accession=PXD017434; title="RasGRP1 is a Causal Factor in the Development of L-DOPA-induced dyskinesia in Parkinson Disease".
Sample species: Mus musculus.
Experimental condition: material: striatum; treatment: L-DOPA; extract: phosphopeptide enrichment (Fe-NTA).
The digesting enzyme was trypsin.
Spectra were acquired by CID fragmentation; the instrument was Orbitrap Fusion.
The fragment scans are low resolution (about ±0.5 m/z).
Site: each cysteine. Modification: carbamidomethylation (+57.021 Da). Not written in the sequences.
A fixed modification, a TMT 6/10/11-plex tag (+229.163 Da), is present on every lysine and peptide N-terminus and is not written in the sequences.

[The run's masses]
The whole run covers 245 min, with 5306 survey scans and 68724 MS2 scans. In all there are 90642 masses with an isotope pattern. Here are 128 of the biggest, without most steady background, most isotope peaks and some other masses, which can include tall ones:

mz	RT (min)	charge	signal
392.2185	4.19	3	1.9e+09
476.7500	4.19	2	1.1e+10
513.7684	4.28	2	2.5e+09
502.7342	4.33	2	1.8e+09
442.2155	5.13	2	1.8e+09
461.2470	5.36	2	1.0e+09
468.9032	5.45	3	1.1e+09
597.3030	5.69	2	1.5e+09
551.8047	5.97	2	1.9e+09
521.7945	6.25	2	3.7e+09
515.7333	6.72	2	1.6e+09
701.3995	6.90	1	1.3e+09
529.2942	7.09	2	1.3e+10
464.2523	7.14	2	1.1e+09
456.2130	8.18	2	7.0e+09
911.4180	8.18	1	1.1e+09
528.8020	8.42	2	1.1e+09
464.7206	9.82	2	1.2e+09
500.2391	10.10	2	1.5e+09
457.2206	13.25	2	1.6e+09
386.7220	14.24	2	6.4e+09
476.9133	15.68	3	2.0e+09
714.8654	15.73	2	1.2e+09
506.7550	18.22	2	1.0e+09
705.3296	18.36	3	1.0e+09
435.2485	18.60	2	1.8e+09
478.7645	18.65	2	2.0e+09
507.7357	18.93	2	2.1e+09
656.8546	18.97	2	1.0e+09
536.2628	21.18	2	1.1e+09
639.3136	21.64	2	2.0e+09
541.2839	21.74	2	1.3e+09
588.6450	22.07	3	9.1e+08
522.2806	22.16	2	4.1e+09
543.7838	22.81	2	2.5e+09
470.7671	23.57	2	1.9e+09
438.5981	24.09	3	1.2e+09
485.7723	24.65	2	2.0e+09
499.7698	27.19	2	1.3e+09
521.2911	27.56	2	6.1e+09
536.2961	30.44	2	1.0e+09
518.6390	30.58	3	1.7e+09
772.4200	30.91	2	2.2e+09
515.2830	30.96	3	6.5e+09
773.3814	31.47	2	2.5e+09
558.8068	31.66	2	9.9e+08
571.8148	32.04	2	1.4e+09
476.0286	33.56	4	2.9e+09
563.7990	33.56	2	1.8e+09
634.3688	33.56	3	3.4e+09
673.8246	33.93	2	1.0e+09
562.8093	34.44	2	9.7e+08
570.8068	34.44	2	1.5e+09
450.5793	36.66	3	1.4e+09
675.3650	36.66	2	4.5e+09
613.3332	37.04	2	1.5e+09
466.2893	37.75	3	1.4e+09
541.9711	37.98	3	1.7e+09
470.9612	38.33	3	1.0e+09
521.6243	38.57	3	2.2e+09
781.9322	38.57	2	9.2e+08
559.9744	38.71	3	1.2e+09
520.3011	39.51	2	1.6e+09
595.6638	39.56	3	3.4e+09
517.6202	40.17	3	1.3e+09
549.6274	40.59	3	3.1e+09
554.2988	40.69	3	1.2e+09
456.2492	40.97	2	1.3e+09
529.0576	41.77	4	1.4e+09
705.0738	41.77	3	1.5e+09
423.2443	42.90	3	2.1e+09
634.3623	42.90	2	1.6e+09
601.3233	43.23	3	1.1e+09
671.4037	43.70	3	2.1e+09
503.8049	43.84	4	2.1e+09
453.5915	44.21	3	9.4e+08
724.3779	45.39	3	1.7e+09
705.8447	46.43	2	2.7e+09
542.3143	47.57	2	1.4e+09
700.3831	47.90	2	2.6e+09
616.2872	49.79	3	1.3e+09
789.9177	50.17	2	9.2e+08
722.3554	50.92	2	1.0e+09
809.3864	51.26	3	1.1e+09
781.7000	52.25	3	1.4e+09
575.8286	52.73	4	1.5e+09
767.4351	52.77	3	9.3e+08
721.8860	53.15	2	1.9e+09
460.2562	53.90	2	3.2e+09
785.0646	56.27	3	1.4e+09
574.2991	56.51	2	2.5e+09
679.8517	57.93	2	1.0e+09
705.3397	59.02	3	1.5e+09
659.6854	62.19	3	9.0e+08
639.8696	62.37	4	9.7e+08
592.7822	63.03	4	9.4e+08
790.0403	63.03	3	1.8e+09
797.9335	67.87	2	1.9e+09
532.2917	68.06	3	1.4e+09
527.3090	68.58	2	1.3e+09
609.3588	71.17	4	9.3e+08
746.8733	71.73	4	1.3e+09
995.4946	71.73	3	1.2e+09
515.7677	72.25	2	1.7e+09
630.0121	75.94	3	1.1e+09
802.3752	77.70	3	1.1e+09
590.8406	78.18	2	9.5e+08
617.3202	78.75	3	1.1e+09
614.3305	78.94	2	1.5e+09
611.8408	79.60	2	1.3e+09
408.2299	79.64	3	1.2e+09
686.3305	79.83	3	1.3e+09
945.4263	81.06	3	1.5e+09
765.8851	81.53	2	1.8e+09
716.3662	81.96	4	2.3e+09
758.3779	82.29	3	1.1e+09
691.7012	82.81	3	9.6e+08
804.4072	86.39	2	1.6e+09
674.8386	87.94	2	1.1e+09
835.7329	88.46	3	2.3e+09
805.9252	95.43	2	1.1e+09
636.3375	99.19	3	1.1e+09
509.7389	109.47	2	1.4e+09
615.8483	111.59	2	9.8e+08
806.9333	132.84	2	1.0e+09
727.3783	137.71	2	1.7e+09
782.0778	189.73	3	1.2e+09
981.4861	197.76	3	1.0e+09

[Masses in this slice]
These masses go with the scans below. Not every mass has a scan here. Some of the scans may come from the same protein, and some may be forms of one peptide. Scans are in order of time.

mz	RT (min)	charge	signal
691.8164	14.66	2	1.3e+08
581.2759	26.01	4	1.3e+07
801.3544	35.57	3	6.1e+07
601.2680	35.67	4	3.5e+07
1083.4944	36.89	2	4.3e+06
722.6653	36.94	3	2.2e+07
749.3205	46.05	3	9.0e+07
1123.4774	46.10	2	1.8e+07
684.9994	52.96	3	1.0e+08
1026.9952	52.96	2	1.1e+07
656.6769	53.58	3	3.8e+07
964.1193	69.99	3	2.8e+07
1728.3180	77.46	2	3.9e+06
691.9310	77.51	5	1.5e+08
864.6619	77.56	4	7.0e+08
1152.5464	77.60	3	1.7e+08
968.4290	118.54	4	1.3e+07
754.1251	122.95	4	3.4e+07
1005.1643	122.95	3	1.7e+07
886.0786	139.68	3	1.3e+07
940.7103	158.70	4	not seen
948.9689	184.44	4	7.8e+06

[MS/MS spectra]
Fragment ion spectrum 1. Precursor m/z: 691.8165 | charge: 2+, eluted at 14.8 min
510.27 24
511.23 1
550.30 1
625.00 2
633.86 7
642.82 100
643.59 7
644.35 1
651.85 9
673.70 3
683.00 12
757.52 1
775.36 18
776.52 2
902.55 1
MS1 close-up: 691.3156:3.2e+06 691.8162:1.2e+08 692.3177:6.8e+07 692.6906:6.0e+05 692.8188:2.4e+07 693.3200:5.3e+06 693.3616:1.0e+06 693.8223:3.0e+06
Ions assigned:
- 775.36: y8
- 510.27: b3-H3PO4
- 642.82: prec-H3PO4^2
- 683.00: prec-H2O^2
- 511.23: b3-H3PO4 M+1
- 776.52: y8 M+1
Candidate: PNS[+79.9663]PQSSGSGR, probability 60%

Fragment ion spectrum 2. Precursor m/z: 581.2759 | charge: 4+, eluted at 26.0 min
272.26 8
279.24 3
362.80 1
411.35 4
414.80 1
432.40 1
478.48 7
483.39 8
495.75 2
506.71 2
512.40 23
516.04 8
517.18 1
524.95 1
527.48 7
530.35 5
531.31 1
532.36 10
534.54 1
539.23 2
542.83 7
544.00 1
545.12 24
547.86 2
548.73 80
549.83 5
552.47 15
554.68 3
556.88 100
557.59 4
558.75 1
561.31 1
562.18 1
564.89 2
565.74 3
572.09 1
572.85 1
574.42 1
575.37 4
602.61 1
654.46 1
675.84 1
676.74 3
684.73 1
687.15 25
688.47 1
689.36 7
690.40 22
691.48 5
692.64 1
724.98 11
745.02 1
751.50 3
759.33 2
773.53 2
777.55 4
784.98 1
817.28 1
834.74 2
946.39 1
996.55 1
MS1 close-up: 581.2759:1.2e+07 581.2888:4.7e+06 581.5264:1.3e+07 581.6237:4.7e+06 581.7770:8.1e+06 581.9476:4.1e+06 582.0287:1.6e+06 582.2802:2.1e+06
Ions assigned:
- 279.24: y4^2
- 411.35: y6^2
- 724.98: y13^2
- 773.53: y14^2
- 545.12: y15^3
- 575.37: b4
- 690.40: b5
- 777.55: b6
- 751.50: b14^2
- 530.35: y10-H3PO4^2
- 512.40: y15-H3PO4^3
- 759.33: b6-H2O
- 834.74: b16-H3PO4^2
- 556.88: prec-H3PO4^4
- 691.48: b5 M+1
Candidate: GSNSDSPPGHPAPAPS[+79.9663]PERR, probability 95%

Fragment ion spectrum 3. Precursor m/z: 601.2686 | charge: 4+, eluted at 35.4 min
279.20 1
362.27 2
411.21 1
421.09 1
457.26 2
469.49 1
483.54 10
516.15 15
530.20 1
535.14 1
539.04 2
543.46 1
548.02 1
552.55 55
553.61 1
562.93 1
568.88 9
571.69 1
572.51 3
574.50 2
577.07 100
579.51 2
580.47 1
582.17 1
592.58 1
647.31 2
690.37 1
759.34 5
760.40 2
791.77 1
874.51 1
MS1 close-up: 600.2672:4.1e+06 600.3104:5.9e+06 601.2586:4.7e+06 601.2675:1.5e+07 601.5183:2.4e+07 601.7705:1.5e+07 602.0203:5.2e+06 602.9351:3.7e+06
Ions assigned:
- 579.51: y10^2
- 516.15: y14^3
- 759.34: b6-H3PO4
- 574.50: b10-H3PO4^2
- 483.54: y14-H3PO4^3 or y13^3
- 577.07: prec-H3PO4^4
- 760.40: b6-H3PO4 M+1
Candidate: GSNSDS[+79.9663]PPGHPAPAPS[+79.9663]PERR, probability 80%

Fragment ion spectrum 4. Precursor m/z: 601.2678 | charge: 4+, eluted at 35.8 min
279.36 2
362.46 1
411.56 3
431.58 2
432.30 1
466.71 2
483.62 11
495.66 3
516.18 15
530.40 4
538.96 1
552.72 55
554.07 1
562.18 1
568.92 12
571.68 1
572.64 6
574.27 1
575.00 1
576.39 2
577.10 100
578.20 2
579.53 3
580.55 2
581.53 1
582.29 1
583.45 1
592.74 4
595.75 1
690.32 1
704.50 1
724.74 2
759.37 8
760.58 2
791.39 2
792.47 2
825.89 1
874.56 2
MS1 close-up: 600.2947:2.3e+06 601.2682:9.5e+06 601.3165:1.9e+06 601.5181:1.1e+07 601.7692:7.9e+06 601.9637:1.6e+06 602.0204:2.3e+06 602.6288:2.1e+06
Ions assigned:
- 279.36: y4^2
- 579.53: y10^2
- 516.18: y14^3
- 530.40: y10-H3PO4^2
- 759.37: b6-H3PO4
- 874.56: b16-H3PO4^2
- 483.62: y13^3 or y14-H3PO4^3
- 577.10: prec-H3PO4^4
Candidate: GSNSDS[+79.9663]PPGHPAPAPS[+79.9663]PERR, probability 95%

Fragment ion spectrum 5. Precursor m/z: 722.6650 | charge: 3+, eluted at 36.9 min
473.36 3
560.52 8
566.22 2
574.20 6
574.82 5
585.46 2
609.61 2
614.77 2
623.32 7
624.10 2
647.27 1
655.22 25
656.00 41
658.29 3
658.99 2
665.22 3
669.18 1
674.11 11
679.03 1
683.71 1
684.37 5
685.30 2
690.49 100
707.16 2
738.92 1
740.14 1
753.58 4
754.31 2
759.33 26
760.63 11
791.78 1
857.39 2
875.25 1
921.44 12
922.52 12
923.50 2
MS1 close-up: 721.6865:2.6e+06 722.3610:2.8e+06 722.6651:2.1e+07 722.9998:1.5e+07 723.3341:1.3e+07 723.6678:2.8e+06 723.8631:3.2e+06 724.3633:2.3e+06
Ions assigned:
- 753.58: y7
- 921.44: y9
- 655.22: y13^2
- 560.52: y16^3
- 857.39: b6
- 759.33: b6-H3PO4
- 574.20: b10-H3PO4^2
- 658.29: b12-H3PO4^2
Candidate: GSNSDS[+79.9663]PPGHPAPAPSPER, probability 90%

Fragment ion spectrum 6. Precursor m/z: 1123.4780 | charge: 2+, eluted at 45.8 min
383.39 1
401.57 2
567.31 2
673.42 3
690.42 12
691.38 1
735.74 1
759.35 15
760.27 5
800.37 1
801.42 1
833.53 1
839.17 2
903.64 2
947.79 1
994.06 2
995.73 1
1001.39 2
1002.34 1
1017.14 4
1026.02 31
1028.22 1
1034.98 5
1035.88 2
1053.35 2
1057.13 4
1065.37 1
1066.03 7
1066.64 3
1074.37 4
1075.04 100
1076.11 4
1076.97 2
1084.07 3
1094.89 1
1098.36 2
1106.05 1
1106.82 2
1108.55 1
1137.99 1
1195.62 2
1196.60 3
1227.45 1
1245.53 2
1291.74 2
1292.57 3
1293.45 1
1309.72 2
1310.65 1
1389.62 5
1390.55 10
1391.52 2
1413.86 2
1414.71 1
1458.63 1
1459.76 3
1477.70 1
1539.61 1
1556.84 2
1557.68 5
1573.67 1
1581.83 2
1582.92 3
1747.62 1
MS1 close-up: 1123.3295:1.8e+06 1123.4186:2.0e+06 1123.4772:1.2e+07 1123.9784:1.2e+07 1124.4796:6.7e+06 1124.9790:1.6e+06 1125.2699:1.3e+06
Ions assigned:
- 1292.57: y12
- 1389.62: y13
- 690.42: b5
- 1581.83: b14
- 567.31: y5-H3PO4
- 903.64: y9-H3PO4
- 1291.74: y13-H3PO4
- 1573.67: y15-H3PO4
- 673.42: b5-NH3
- 759.35: b6-H3PO4
- 691.38: b5 M+1
- 760.27: b6-H3PO4 M+1
- 1293.45: y12 M+1
- 1582.92: b14 M+1
Candidate: GSNSDS[+79.9663]PPGHPAPAPS[+79.9663]PER, probability 99%

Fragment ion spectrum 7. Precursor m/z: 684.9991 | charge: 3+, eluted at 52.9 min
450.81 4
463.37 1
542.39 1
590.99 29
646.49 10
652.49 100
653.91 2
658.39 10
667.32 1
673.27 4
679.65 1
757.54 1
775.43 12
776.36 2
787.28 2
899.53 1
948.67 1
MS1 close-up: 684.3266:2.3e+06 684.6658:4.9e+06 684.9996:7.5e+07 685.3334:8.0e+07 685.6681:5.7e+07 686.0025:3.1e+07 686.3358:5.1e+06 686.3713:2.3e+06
Ions assigned:
- 775.43: y8
- 673.27: b5
- 450.81: b7^2
- 646.49: y12-H2O^2
- 590.99: b10-H3PO4^2
- 652.49: prec-H3PO4^3
- 776.36: y8 M+1
Candidate: AGALMARPNS[+79.9663]PQSSGSGR, probability 90%

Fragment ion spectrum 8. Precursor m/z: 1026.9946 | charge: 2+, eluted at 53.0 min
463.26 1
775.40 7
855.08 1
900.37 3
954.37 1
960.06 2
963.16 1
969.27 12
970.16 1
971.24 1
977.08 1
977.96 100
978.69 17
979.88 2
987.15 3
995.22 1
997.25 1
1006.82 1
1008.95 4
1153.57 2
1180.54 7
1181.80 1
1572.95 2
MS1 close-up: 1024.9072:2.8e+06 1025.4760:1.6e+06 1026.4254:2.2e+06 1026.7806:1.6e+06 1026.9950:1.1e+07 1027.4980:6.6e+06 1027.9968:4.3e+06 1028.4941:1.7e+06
Ions assigned:
- 463.26: y5
- 775.40: y8
- 900.37: b7
- 1180.54: b10-H3PO4
- 969.27: a8
- 977.96: prec-H3PO4^2
Candidate: AGALMARPNS[+79.9663]PQSSGSGR, probability 55%

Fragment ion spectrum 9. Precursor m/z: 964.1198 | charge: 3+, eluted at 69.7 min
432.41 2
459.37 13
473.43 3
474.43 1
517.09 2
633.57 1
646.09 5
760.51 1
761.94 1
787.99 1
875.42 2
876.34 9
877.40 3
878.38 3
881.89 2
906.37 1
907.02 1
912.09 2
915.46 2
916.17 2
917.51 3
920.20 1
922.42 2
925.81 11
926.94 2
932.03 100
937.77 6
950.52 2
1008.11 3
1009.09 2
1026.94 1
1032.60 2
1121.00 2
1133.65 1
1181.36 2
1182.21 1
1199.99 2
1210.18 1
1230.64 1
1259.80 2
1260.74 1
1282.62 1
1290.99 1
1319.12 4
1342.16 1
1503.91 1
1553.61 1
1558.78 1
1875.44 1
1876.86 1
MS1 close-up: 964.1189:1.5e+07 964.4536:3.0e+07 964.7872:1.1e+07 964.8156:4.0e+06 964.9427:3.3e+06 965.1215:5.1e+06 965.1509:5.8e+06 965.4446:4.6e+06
Ions assigned:
- 473.43: y2
- 917.51: y4
- 459.37: y4^2
- 646.09: y7^2
- 1008.11: y14^2
- 876.34: b6
- 915.46: b7-H2O
- 474.43: y2 M+1
- 877.40: b6 M+1
Candidate: SDAEEDGVTGS[+79.9663]QDEEDSKPK, probability 70%; or SDAEEDGVT[+79.9663]GSQDEEDSKPK, probability 20%

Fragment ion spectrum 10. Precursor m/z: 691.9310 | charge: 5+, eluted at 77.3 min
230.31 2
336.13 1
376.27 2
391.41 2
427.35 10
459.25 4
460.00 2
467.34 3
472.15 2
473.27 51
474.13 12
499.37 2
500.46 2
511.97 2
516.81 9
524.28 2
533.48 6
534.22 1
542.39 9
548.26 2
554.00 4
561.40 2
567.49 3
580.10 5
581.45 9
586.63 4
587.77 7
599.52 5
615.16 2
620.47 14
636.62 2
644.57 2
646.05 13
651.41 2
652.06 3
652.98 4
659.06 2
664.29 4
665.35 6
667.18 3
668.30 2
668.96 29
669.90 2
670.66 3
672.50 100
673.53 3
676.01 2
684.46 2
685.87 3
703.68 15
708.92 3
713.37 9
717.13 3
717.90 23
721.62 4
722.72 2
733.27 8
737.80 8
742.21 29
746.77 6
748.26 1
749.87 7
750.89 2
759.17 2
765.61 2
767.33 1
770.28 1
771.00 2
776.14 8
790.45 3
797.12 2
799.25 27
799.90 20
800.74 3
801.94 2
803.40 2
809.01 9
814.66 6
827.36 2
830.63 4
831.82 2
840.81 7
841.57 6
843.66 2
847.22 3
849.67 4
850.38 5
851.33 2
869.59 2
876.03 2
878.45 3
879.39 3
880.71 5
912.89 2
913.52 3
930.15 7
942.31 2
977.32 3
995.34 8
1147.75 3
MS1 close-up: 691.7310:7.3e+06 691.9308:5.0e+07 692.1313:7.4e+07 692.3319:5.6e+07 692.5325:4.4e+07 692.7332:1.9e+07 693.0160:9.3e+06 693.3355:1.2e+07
Ions assigned:
- 473.27: y2
- 516.81: y5^2
- 581.45: y6^2
- 646.05: y7^2
- 703.68: y8^2
- 879.39: y11^2
- 620.47: y12^3
- 799.25: b10^2
- 878.45: b12^2
- 995.34: b20^3
- 672.50: prec-H3PO4^5
- 474.13: y2 M+1
Candidate: QKS[+79.9663]DAEEDGVTGS[+79.9663]QDEEDSKPK, probability 95%

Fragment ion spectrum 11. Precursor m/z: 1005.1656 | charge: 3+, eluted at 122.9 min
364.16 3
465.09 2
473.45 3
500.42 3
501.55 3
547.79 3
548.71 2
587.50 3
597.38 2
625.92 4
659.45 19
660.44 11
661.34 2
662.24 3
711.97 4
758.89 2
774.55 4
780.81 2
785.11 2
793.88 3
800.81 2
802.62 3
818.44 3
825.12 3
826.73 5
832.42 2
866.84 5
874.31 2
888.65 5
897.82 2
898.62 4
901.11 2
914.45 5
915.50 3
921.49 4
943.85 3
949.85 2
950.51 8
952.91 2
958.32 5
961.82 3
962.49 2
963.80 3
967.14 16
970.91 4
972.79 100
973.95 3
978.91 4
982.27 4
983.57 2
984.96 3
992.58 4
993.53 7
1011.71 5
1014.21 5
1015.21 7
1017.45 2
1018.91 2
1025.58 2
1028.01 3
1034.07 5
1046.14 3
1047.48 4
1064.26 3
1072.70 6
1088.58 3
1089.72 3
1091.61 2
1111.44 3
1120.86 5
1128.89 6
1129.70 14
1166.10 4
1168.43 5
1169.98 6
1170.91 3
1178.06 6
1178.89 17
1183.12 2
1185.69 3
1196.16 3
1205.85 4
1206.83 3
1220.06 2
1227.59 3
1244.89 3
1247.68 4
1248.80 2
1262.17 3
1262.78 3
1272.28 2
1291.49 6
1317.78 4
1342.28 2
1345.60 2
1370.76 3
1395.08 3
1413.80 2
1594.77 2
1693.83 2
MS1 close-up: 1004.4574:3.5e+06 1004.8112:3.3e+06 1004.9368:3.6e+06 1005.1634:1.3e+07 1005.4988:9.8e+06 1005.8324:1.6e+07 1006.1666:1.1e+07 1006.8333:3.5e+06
Ions assigned:
- 659.45: y4
- 774.55: y5
- 888.65: y6
- 1017.45: y7
- 1088.58: y8
- 1178.89: y18^2
- 587.50: b1
- 547.79: b6-H3PO4^2
- 914.45: b12-H3PO4^2
- 972.79: prec-H3PO4^3
- 660.44: y4 M+1
Candidate: KAVS[+79.9663]MHEVNMEMAENDPVSK, probability 99%

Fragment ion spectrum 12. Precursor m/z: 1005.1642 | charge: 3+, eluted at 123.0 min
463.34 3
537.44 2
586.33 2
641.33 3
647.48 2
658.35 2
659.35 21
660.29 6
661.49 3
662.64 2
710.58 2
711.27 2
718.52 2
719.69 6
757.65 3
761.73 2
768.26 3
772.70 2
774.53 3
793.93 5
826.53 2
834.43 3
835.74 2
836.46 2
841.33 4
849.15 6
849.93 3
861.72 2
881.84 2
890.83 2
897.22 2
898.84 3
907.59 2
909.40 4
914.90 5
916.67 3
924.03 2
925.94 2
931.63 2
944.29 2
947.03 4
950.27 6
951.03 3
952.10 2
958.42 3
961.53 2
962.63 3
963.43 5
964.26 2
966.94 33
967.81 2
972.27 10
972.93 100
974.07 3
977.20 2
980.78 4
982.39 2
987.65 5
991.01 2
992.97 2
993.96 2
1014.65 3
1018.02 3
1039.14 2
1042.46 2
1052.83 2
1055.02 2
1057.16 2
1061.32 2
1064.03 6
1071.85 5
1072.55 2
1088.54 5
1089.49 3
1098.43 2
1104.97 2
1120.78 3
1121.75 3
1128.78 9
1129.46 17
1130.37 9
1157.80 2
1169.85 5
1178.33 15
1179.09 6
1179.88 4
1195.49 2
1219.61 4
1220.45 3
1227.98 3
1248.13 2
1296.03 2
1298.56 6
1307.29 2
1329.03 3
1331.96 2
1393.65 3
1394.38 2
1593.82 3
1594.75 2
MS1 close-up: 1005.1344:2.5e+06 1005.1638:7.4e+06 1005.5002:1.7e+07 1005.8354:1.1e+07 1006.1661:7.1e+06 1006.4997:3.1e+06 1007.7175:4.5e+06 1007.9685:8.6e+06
Same precursor as scan 11 and at about the same time. Recurring here: that scan's y4, y5 and y8.
Ions assigned:
- 463.34: y2
- 659.35: y4
- 774.53: y5
- 1088.54: y8
- 1219.61: y9
- 1593.82: y12
- 658.35: b2
- 757.65: b3
- 963.43: b12^2
- 849.15: b11-H3PO4^2
- 950.27: b13-H3PO4^2
- 1014.65: b14-H3PO4^2
- 1128.78: y17^2 or b16-H3PO4^2
- 1178.33: b16^2 or y18^2
- 972.93: prec-H3PO4^3
- 660.29: y4 M+1
- 1089.49: y8 M+1
- 1220.45: y9 M+1
- 1594.75: y12 M+1
Candidate: KAVS[+79.9663]MHEVNMEMAENDPVSK, probability 99%

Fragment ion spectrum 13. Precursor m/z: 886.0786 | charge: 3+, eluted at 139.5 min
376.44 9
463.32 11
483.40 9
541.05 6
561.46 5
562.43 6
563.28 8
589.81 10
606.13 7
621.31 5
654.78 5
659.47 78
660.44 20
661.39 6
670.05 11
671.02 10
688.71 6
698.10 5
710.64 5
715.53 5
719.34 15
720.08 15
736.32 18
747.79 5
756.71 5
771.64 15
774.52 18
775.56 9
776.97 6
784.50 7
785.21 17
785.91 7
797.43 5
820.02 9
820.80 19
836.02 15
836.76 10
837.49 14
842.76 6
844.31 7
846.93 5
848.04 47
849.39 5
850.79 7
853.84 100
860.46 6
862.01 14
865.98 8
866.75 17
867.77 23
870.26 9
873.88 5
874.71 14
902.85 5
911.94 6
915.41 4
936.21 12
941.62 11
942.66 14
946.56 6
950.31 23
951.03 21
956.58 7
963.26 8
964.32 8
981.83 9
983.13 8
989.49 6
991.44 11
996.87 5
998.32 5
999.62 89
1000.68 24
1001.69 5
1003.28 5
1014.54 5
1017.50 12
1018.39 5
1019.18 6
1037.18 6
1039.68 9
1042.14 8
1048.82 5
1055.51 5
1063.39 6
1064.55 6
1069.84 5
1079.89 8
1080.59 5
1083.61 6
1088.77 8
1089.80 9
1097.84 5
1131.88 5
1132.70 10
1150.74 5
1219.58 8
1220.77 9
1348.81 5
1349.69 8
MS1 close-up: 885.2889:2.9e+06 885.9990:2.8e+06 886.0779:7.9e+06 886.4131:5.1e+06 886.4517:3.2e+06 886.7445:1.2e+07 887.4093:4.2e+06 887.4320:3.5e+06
Compared with scan 12, the neutral mass is about 357.26 Da lighter. Shared peaks include scan 12's y2, y4, y5 and y9. Shifted by that mass, divided by the ion's charge: that scan's b12^2 to 785.21 (b11^2 here).
Ions assigned:
- 376.44: y1
- 463.32: y2
- 562.43: y3
- 659.47: y4
- 774.52: y5
- 1017.50: y7
- 1219.58: y9
- 1348.81: y10
- 797.43: y12^2
- 846.93: y13^2
- 1063.39: b7
- 654.78: b9^2
- 719.34: b10^2
- 785.21: b11^2
- 820.80: b12^2
- 999.62: b15^2
- 606.13: b9-H3PO4^2
- 771.64: b12-H3PO4^2
- 836.02: b13-H3PO4^2
- 853.84: prec-H3PO4^3
- 660.44: y4 M+1
- 775.56: y5 M+1
- 1018.39: y7 M+1
Candidate: AVS[+79.9663]MHEVNMEMAENDPVSK, probability 99%

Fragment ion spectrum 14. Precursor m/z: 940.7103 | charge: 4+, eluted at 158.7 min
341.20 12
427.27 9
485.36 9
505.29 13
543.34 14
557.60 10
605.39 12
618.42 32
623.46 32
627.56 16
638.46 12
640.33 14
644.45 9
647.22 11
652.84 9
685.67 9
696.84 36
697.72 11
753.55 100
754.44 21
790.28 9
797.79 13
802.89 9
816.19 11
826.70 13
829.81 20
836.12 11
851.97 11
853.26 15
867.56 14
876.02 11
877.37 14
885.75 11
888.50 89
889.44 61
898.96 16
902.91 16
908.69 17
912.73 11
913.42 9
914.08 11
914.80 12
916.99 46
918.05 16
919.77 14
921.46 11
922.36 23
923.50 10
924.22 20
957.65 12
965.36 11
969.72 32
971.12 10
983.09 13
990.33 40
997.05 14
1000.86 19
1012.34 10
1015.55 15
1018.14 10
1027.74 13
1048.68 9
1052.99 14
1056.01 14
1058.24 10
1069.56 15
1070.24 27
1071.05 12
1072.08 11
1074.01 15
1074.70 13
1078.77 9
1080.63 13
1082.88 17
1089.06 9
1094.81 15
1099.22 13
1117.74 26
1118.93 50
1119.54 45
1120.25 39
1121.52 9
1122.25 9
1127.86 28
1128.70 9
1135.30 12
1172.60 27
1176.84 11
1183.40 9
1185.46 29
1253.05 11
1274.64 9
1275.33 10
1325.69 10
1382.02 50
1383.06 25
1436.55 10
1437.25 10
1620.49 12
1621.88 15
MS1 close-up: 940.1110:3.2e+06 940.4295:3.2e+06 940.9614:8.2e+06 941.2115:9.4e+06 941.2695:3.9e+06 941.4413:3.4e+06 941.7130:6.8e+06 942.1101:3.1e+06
Ions assigned:
- 605.39: y3
- 888.50: y6
- 623.46: y7^2
- 696.84: y8^2
- 753.55: y9^2
- 997.05: y14^2
- 1135.30: y16^2
- 1382.02: y21^2
- 990.33: b16-H2O^2
- 1118.93: b19-H2O^2
- 1069.56: b8 or b18-H2O^2
- 1436.55: b23-H3PO4^2 or b22^2
- 1620.49: b13 or b26-NH3^2
- 889.44: y6 M+1
Candidate: TEDGT[+79.9663]ANAGSDYEFTEGTVIFKPGETQK, probability 35%; or TEDGTANAGSDY[+79.9663]EFTEGTVIFKPGETQK, probability 20%; or TEDGTANAGS[+79.9663]DYEFTEGTVIFKPGETQK, probability 20%; or T[+79.9663]EDGTANAGSDYEFTEGTVIFKPGETQK, probability 15%

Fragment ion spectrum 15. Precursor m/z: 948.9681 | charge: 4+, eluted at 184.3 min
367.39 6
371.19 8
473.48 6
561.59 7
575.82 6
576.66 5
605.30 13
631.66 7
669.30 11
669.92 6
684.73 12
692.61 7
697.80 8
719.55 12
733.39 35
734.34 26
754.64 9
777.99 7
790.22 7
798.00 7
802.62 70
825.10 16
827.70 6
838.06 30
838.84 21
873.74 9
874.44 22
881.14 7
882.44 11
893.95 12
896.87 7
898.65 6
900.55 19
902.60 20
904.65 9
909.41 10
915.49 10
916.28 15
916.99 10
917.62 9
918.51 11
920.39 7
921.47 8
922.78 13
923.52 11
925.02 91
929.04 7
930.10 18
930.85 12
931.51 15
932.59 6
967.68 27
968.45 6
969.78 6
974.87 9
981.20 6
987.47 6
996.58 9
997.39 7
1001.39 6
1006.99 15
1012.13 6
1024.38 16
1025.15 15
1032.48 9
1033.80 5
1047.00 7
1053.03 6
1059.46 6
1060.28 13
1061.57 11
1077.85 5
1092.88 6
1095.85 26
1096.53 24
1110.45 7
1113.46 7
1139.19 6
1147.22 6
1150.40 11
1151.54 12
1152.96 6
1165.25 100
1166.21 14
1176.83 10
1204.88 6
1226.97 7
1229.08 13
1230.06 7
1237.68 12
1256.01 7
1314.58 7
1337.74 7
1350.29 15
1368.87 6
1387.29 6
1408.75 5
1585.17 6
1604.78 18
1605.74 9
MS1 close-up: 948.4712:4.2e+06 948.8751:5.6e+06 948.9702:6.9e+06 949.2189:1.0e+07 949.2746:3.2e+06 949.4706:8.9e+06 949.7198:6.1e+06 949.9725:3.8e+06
Ions assigned:
- 916.28: y9
- 1150.40: y11
- 575.82: y11^2
- 1237.68: y12
- 802.62: y16^2
- 838.06: y17^2
- 967.68: y19^2
- 1024.38: y20^2
- 1059.46: y21^2
- 1337.74: b8
- 669.30: b8^2
- 697.80: b9^2
- 733.39: b10^2
- 1060.28: b16^2
- 1095.85: b17^2
- 1110.45: b7-H3PO4
- 825.10: b13-H3PO4^2
Candidate: WRS[+79.9663]QEVLEGAPLALMQAPVGLSPHPEGCPGSGR, probability 99%

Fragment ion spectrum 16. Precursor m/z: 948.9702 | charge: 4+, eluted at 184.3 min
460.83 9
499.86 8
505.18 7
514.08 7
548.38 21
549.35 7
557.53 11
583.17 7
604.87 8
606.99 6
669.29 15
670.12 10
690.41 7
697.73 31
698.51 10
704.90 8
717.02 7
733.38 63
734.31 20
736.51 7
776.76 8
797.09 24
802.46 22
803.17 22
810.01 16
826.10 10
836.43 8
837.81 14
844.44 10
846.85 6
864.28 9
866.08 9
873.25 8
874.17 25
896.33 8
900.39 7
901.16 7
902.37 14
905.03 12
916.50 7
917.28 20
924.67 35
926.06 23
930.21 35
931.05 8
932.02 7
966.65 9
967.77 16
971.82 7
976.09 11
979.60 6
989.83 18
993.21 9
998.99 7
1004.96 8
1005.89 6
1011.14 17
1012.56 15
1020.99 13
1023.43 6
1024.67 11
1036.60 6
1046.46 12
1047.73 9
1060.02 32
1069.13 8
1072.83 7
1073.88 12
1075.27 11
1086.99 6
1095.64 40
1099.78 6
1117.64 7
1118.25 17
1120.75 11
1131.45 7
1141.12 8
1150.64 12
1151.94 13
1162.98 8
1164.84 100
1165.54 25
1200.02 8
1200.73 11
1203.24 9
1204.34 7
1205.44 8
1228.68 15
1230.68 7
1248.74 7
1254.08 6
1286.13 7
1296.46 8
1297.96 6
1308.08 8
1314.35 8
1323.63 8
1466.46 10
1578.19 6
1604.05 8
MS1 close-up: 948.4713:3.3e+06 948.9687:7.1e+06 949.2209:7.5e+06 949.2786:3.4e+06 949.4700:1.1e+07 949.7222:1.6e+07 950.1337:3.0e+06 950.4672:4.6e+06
The same precursor as scan 15 and at about the same time. Shared peaks include scan 15's b8^2, b9^2, y9, y11, y16^2, y17^2 and y19^2.
Ions assigned:
- 690.41: y7
- 916.50: y9
- 1150.64: y11
- 802.46: y16^2
- 837.81: y17^2
- 902.37: y18^2
- 967.77: y19^2
- 1164.84: y23^2
- 1200.02: y24^2
- 1228.68: y25^2
- 548.38: b6^2
- 604.87: b7^2
- 669.29: b8^2
- 697.73: b9^2
- 874.17: b13^2
- 930.21: b14^2
- 1011.14: b16-H3PO4^2
- 733.38: b10^2 or b11-H3PO4^2
- 1095.64: b17^2 or b6
- 924.67: prec-H3PO4^4
Candidate: WRS[+79.9663]QEVLEGAPLALMQAPVGLSPHPEGCPGSGR, probability 90%

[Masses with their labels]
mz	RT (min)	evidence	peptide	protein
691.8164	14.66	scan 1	PNS[+79.9663]PQSSGSGR (uncertain)	Ankrd63, if the peptide is right
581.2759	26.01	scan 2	GSNSDSPPGHPAPAPS[+79.9663]PERR	Ankrd63
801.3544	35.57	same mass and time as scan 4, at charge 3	GSNSDS[+79.9663]PPGHPAPAPS[+79.9663]PERR	Ankrd63
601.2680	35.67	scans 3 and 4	GSNSDS[+79.9663]PPGHPAPAPS[+79.9663]PERR	Ankrd63
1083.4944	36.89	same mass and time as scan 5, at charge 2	GSNSDS[+79.9663]PPGHPAPAPSPER	Ankrd63
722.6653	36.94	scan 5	GSNSDS[+79.9663]PPGHPAPAPSPER	Ankrd63
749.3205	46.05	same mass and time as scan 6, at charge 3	GSNSDS[+79.9663]PPGHPAPAPS[+79.9663]PER	Ankrd63
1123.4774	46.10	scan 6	GSNSDS[+79.9663]PPGHPAPAPS[+79.9663]PER	Ankrd63
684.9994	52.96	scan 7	AGALMARPNS[+79.9663]PQSSGSGR	Ankrd63
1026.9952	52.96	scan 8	AGALMARPNS[+79.9663]PQSSGSGR (uncertain)	Ankrd63, if the peptide is right
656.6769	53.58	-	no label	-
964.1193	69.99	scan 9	SDAEEDGVTGS[+79.9663]QDEEDSKPK (site uncertain)	Canx
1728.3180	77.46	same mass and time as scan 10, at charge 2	QKS[+79.9663]DAEEDGVTGS[+79.9663]QDEEDSKPK	Canx
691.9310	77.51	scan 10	QKS[+79.9663]DAEEDGVTGS[+79.9663]QDEEDSKPK	Canx
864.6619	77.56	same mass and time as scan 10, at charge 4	QKS[+79.9663]DAEEDGVTGS[+79.9663]QDEEDSKPK	Canx
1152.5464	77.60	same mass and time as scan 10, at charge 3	QKS[+79.9663]DAEEDGVTGS[+79.9663]QDEEDSKPK	Canx
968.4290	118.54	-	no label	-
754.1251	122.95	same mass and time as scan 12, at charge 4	KAVS[+79.9663]MHEVNMEMAENDPVSK	Sodium/calcium exchanger 1 (Q9ET74)
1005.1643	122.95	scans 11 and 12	KAVS[+79.9663]MHEVNMEMAENDPVSK	Sodium/calcium exchanger 1 (Q9ET74)
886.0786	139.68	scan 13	AVS[+79.9663]MHEVNMEMAENDPVSK	Sodium/calcium exchanger 1 (Q9ET74)
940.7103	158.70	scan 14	TEDGT[+79.9663]ANAGSDYEFTEGTVIFKPGETQK (site uncertain)	Sodium/calcium exchanger 1 (Q9ET74)
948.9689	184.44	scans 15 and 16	WRS[+79.9663]QEVLEGAPLALMQAPVGLSPHPEGCPGSGR	Ankrd63

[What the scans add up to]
- Scans 2, 4, 5, 6, 7, 15 and 16: 4 peptides of Ankyrin repeat domain-containing protein 63 (Ankrd63, A2ARS0). These scans cover residues 188-207 and 284-334 of its 390 residues. Scans 1, 3 and 8 may belong here too.
- Scans 9 and 10: 2 peptides of Calnexin (Canx, P35564). These scans cover residues 551-572 of its 591 residues.
- Scans 11, 12, 13 and 14: 3 peptides of Sodium/calcium exchanger 1 (Q9ET74). These scans cover residues 386-405 and 443-470 of its 600 residues.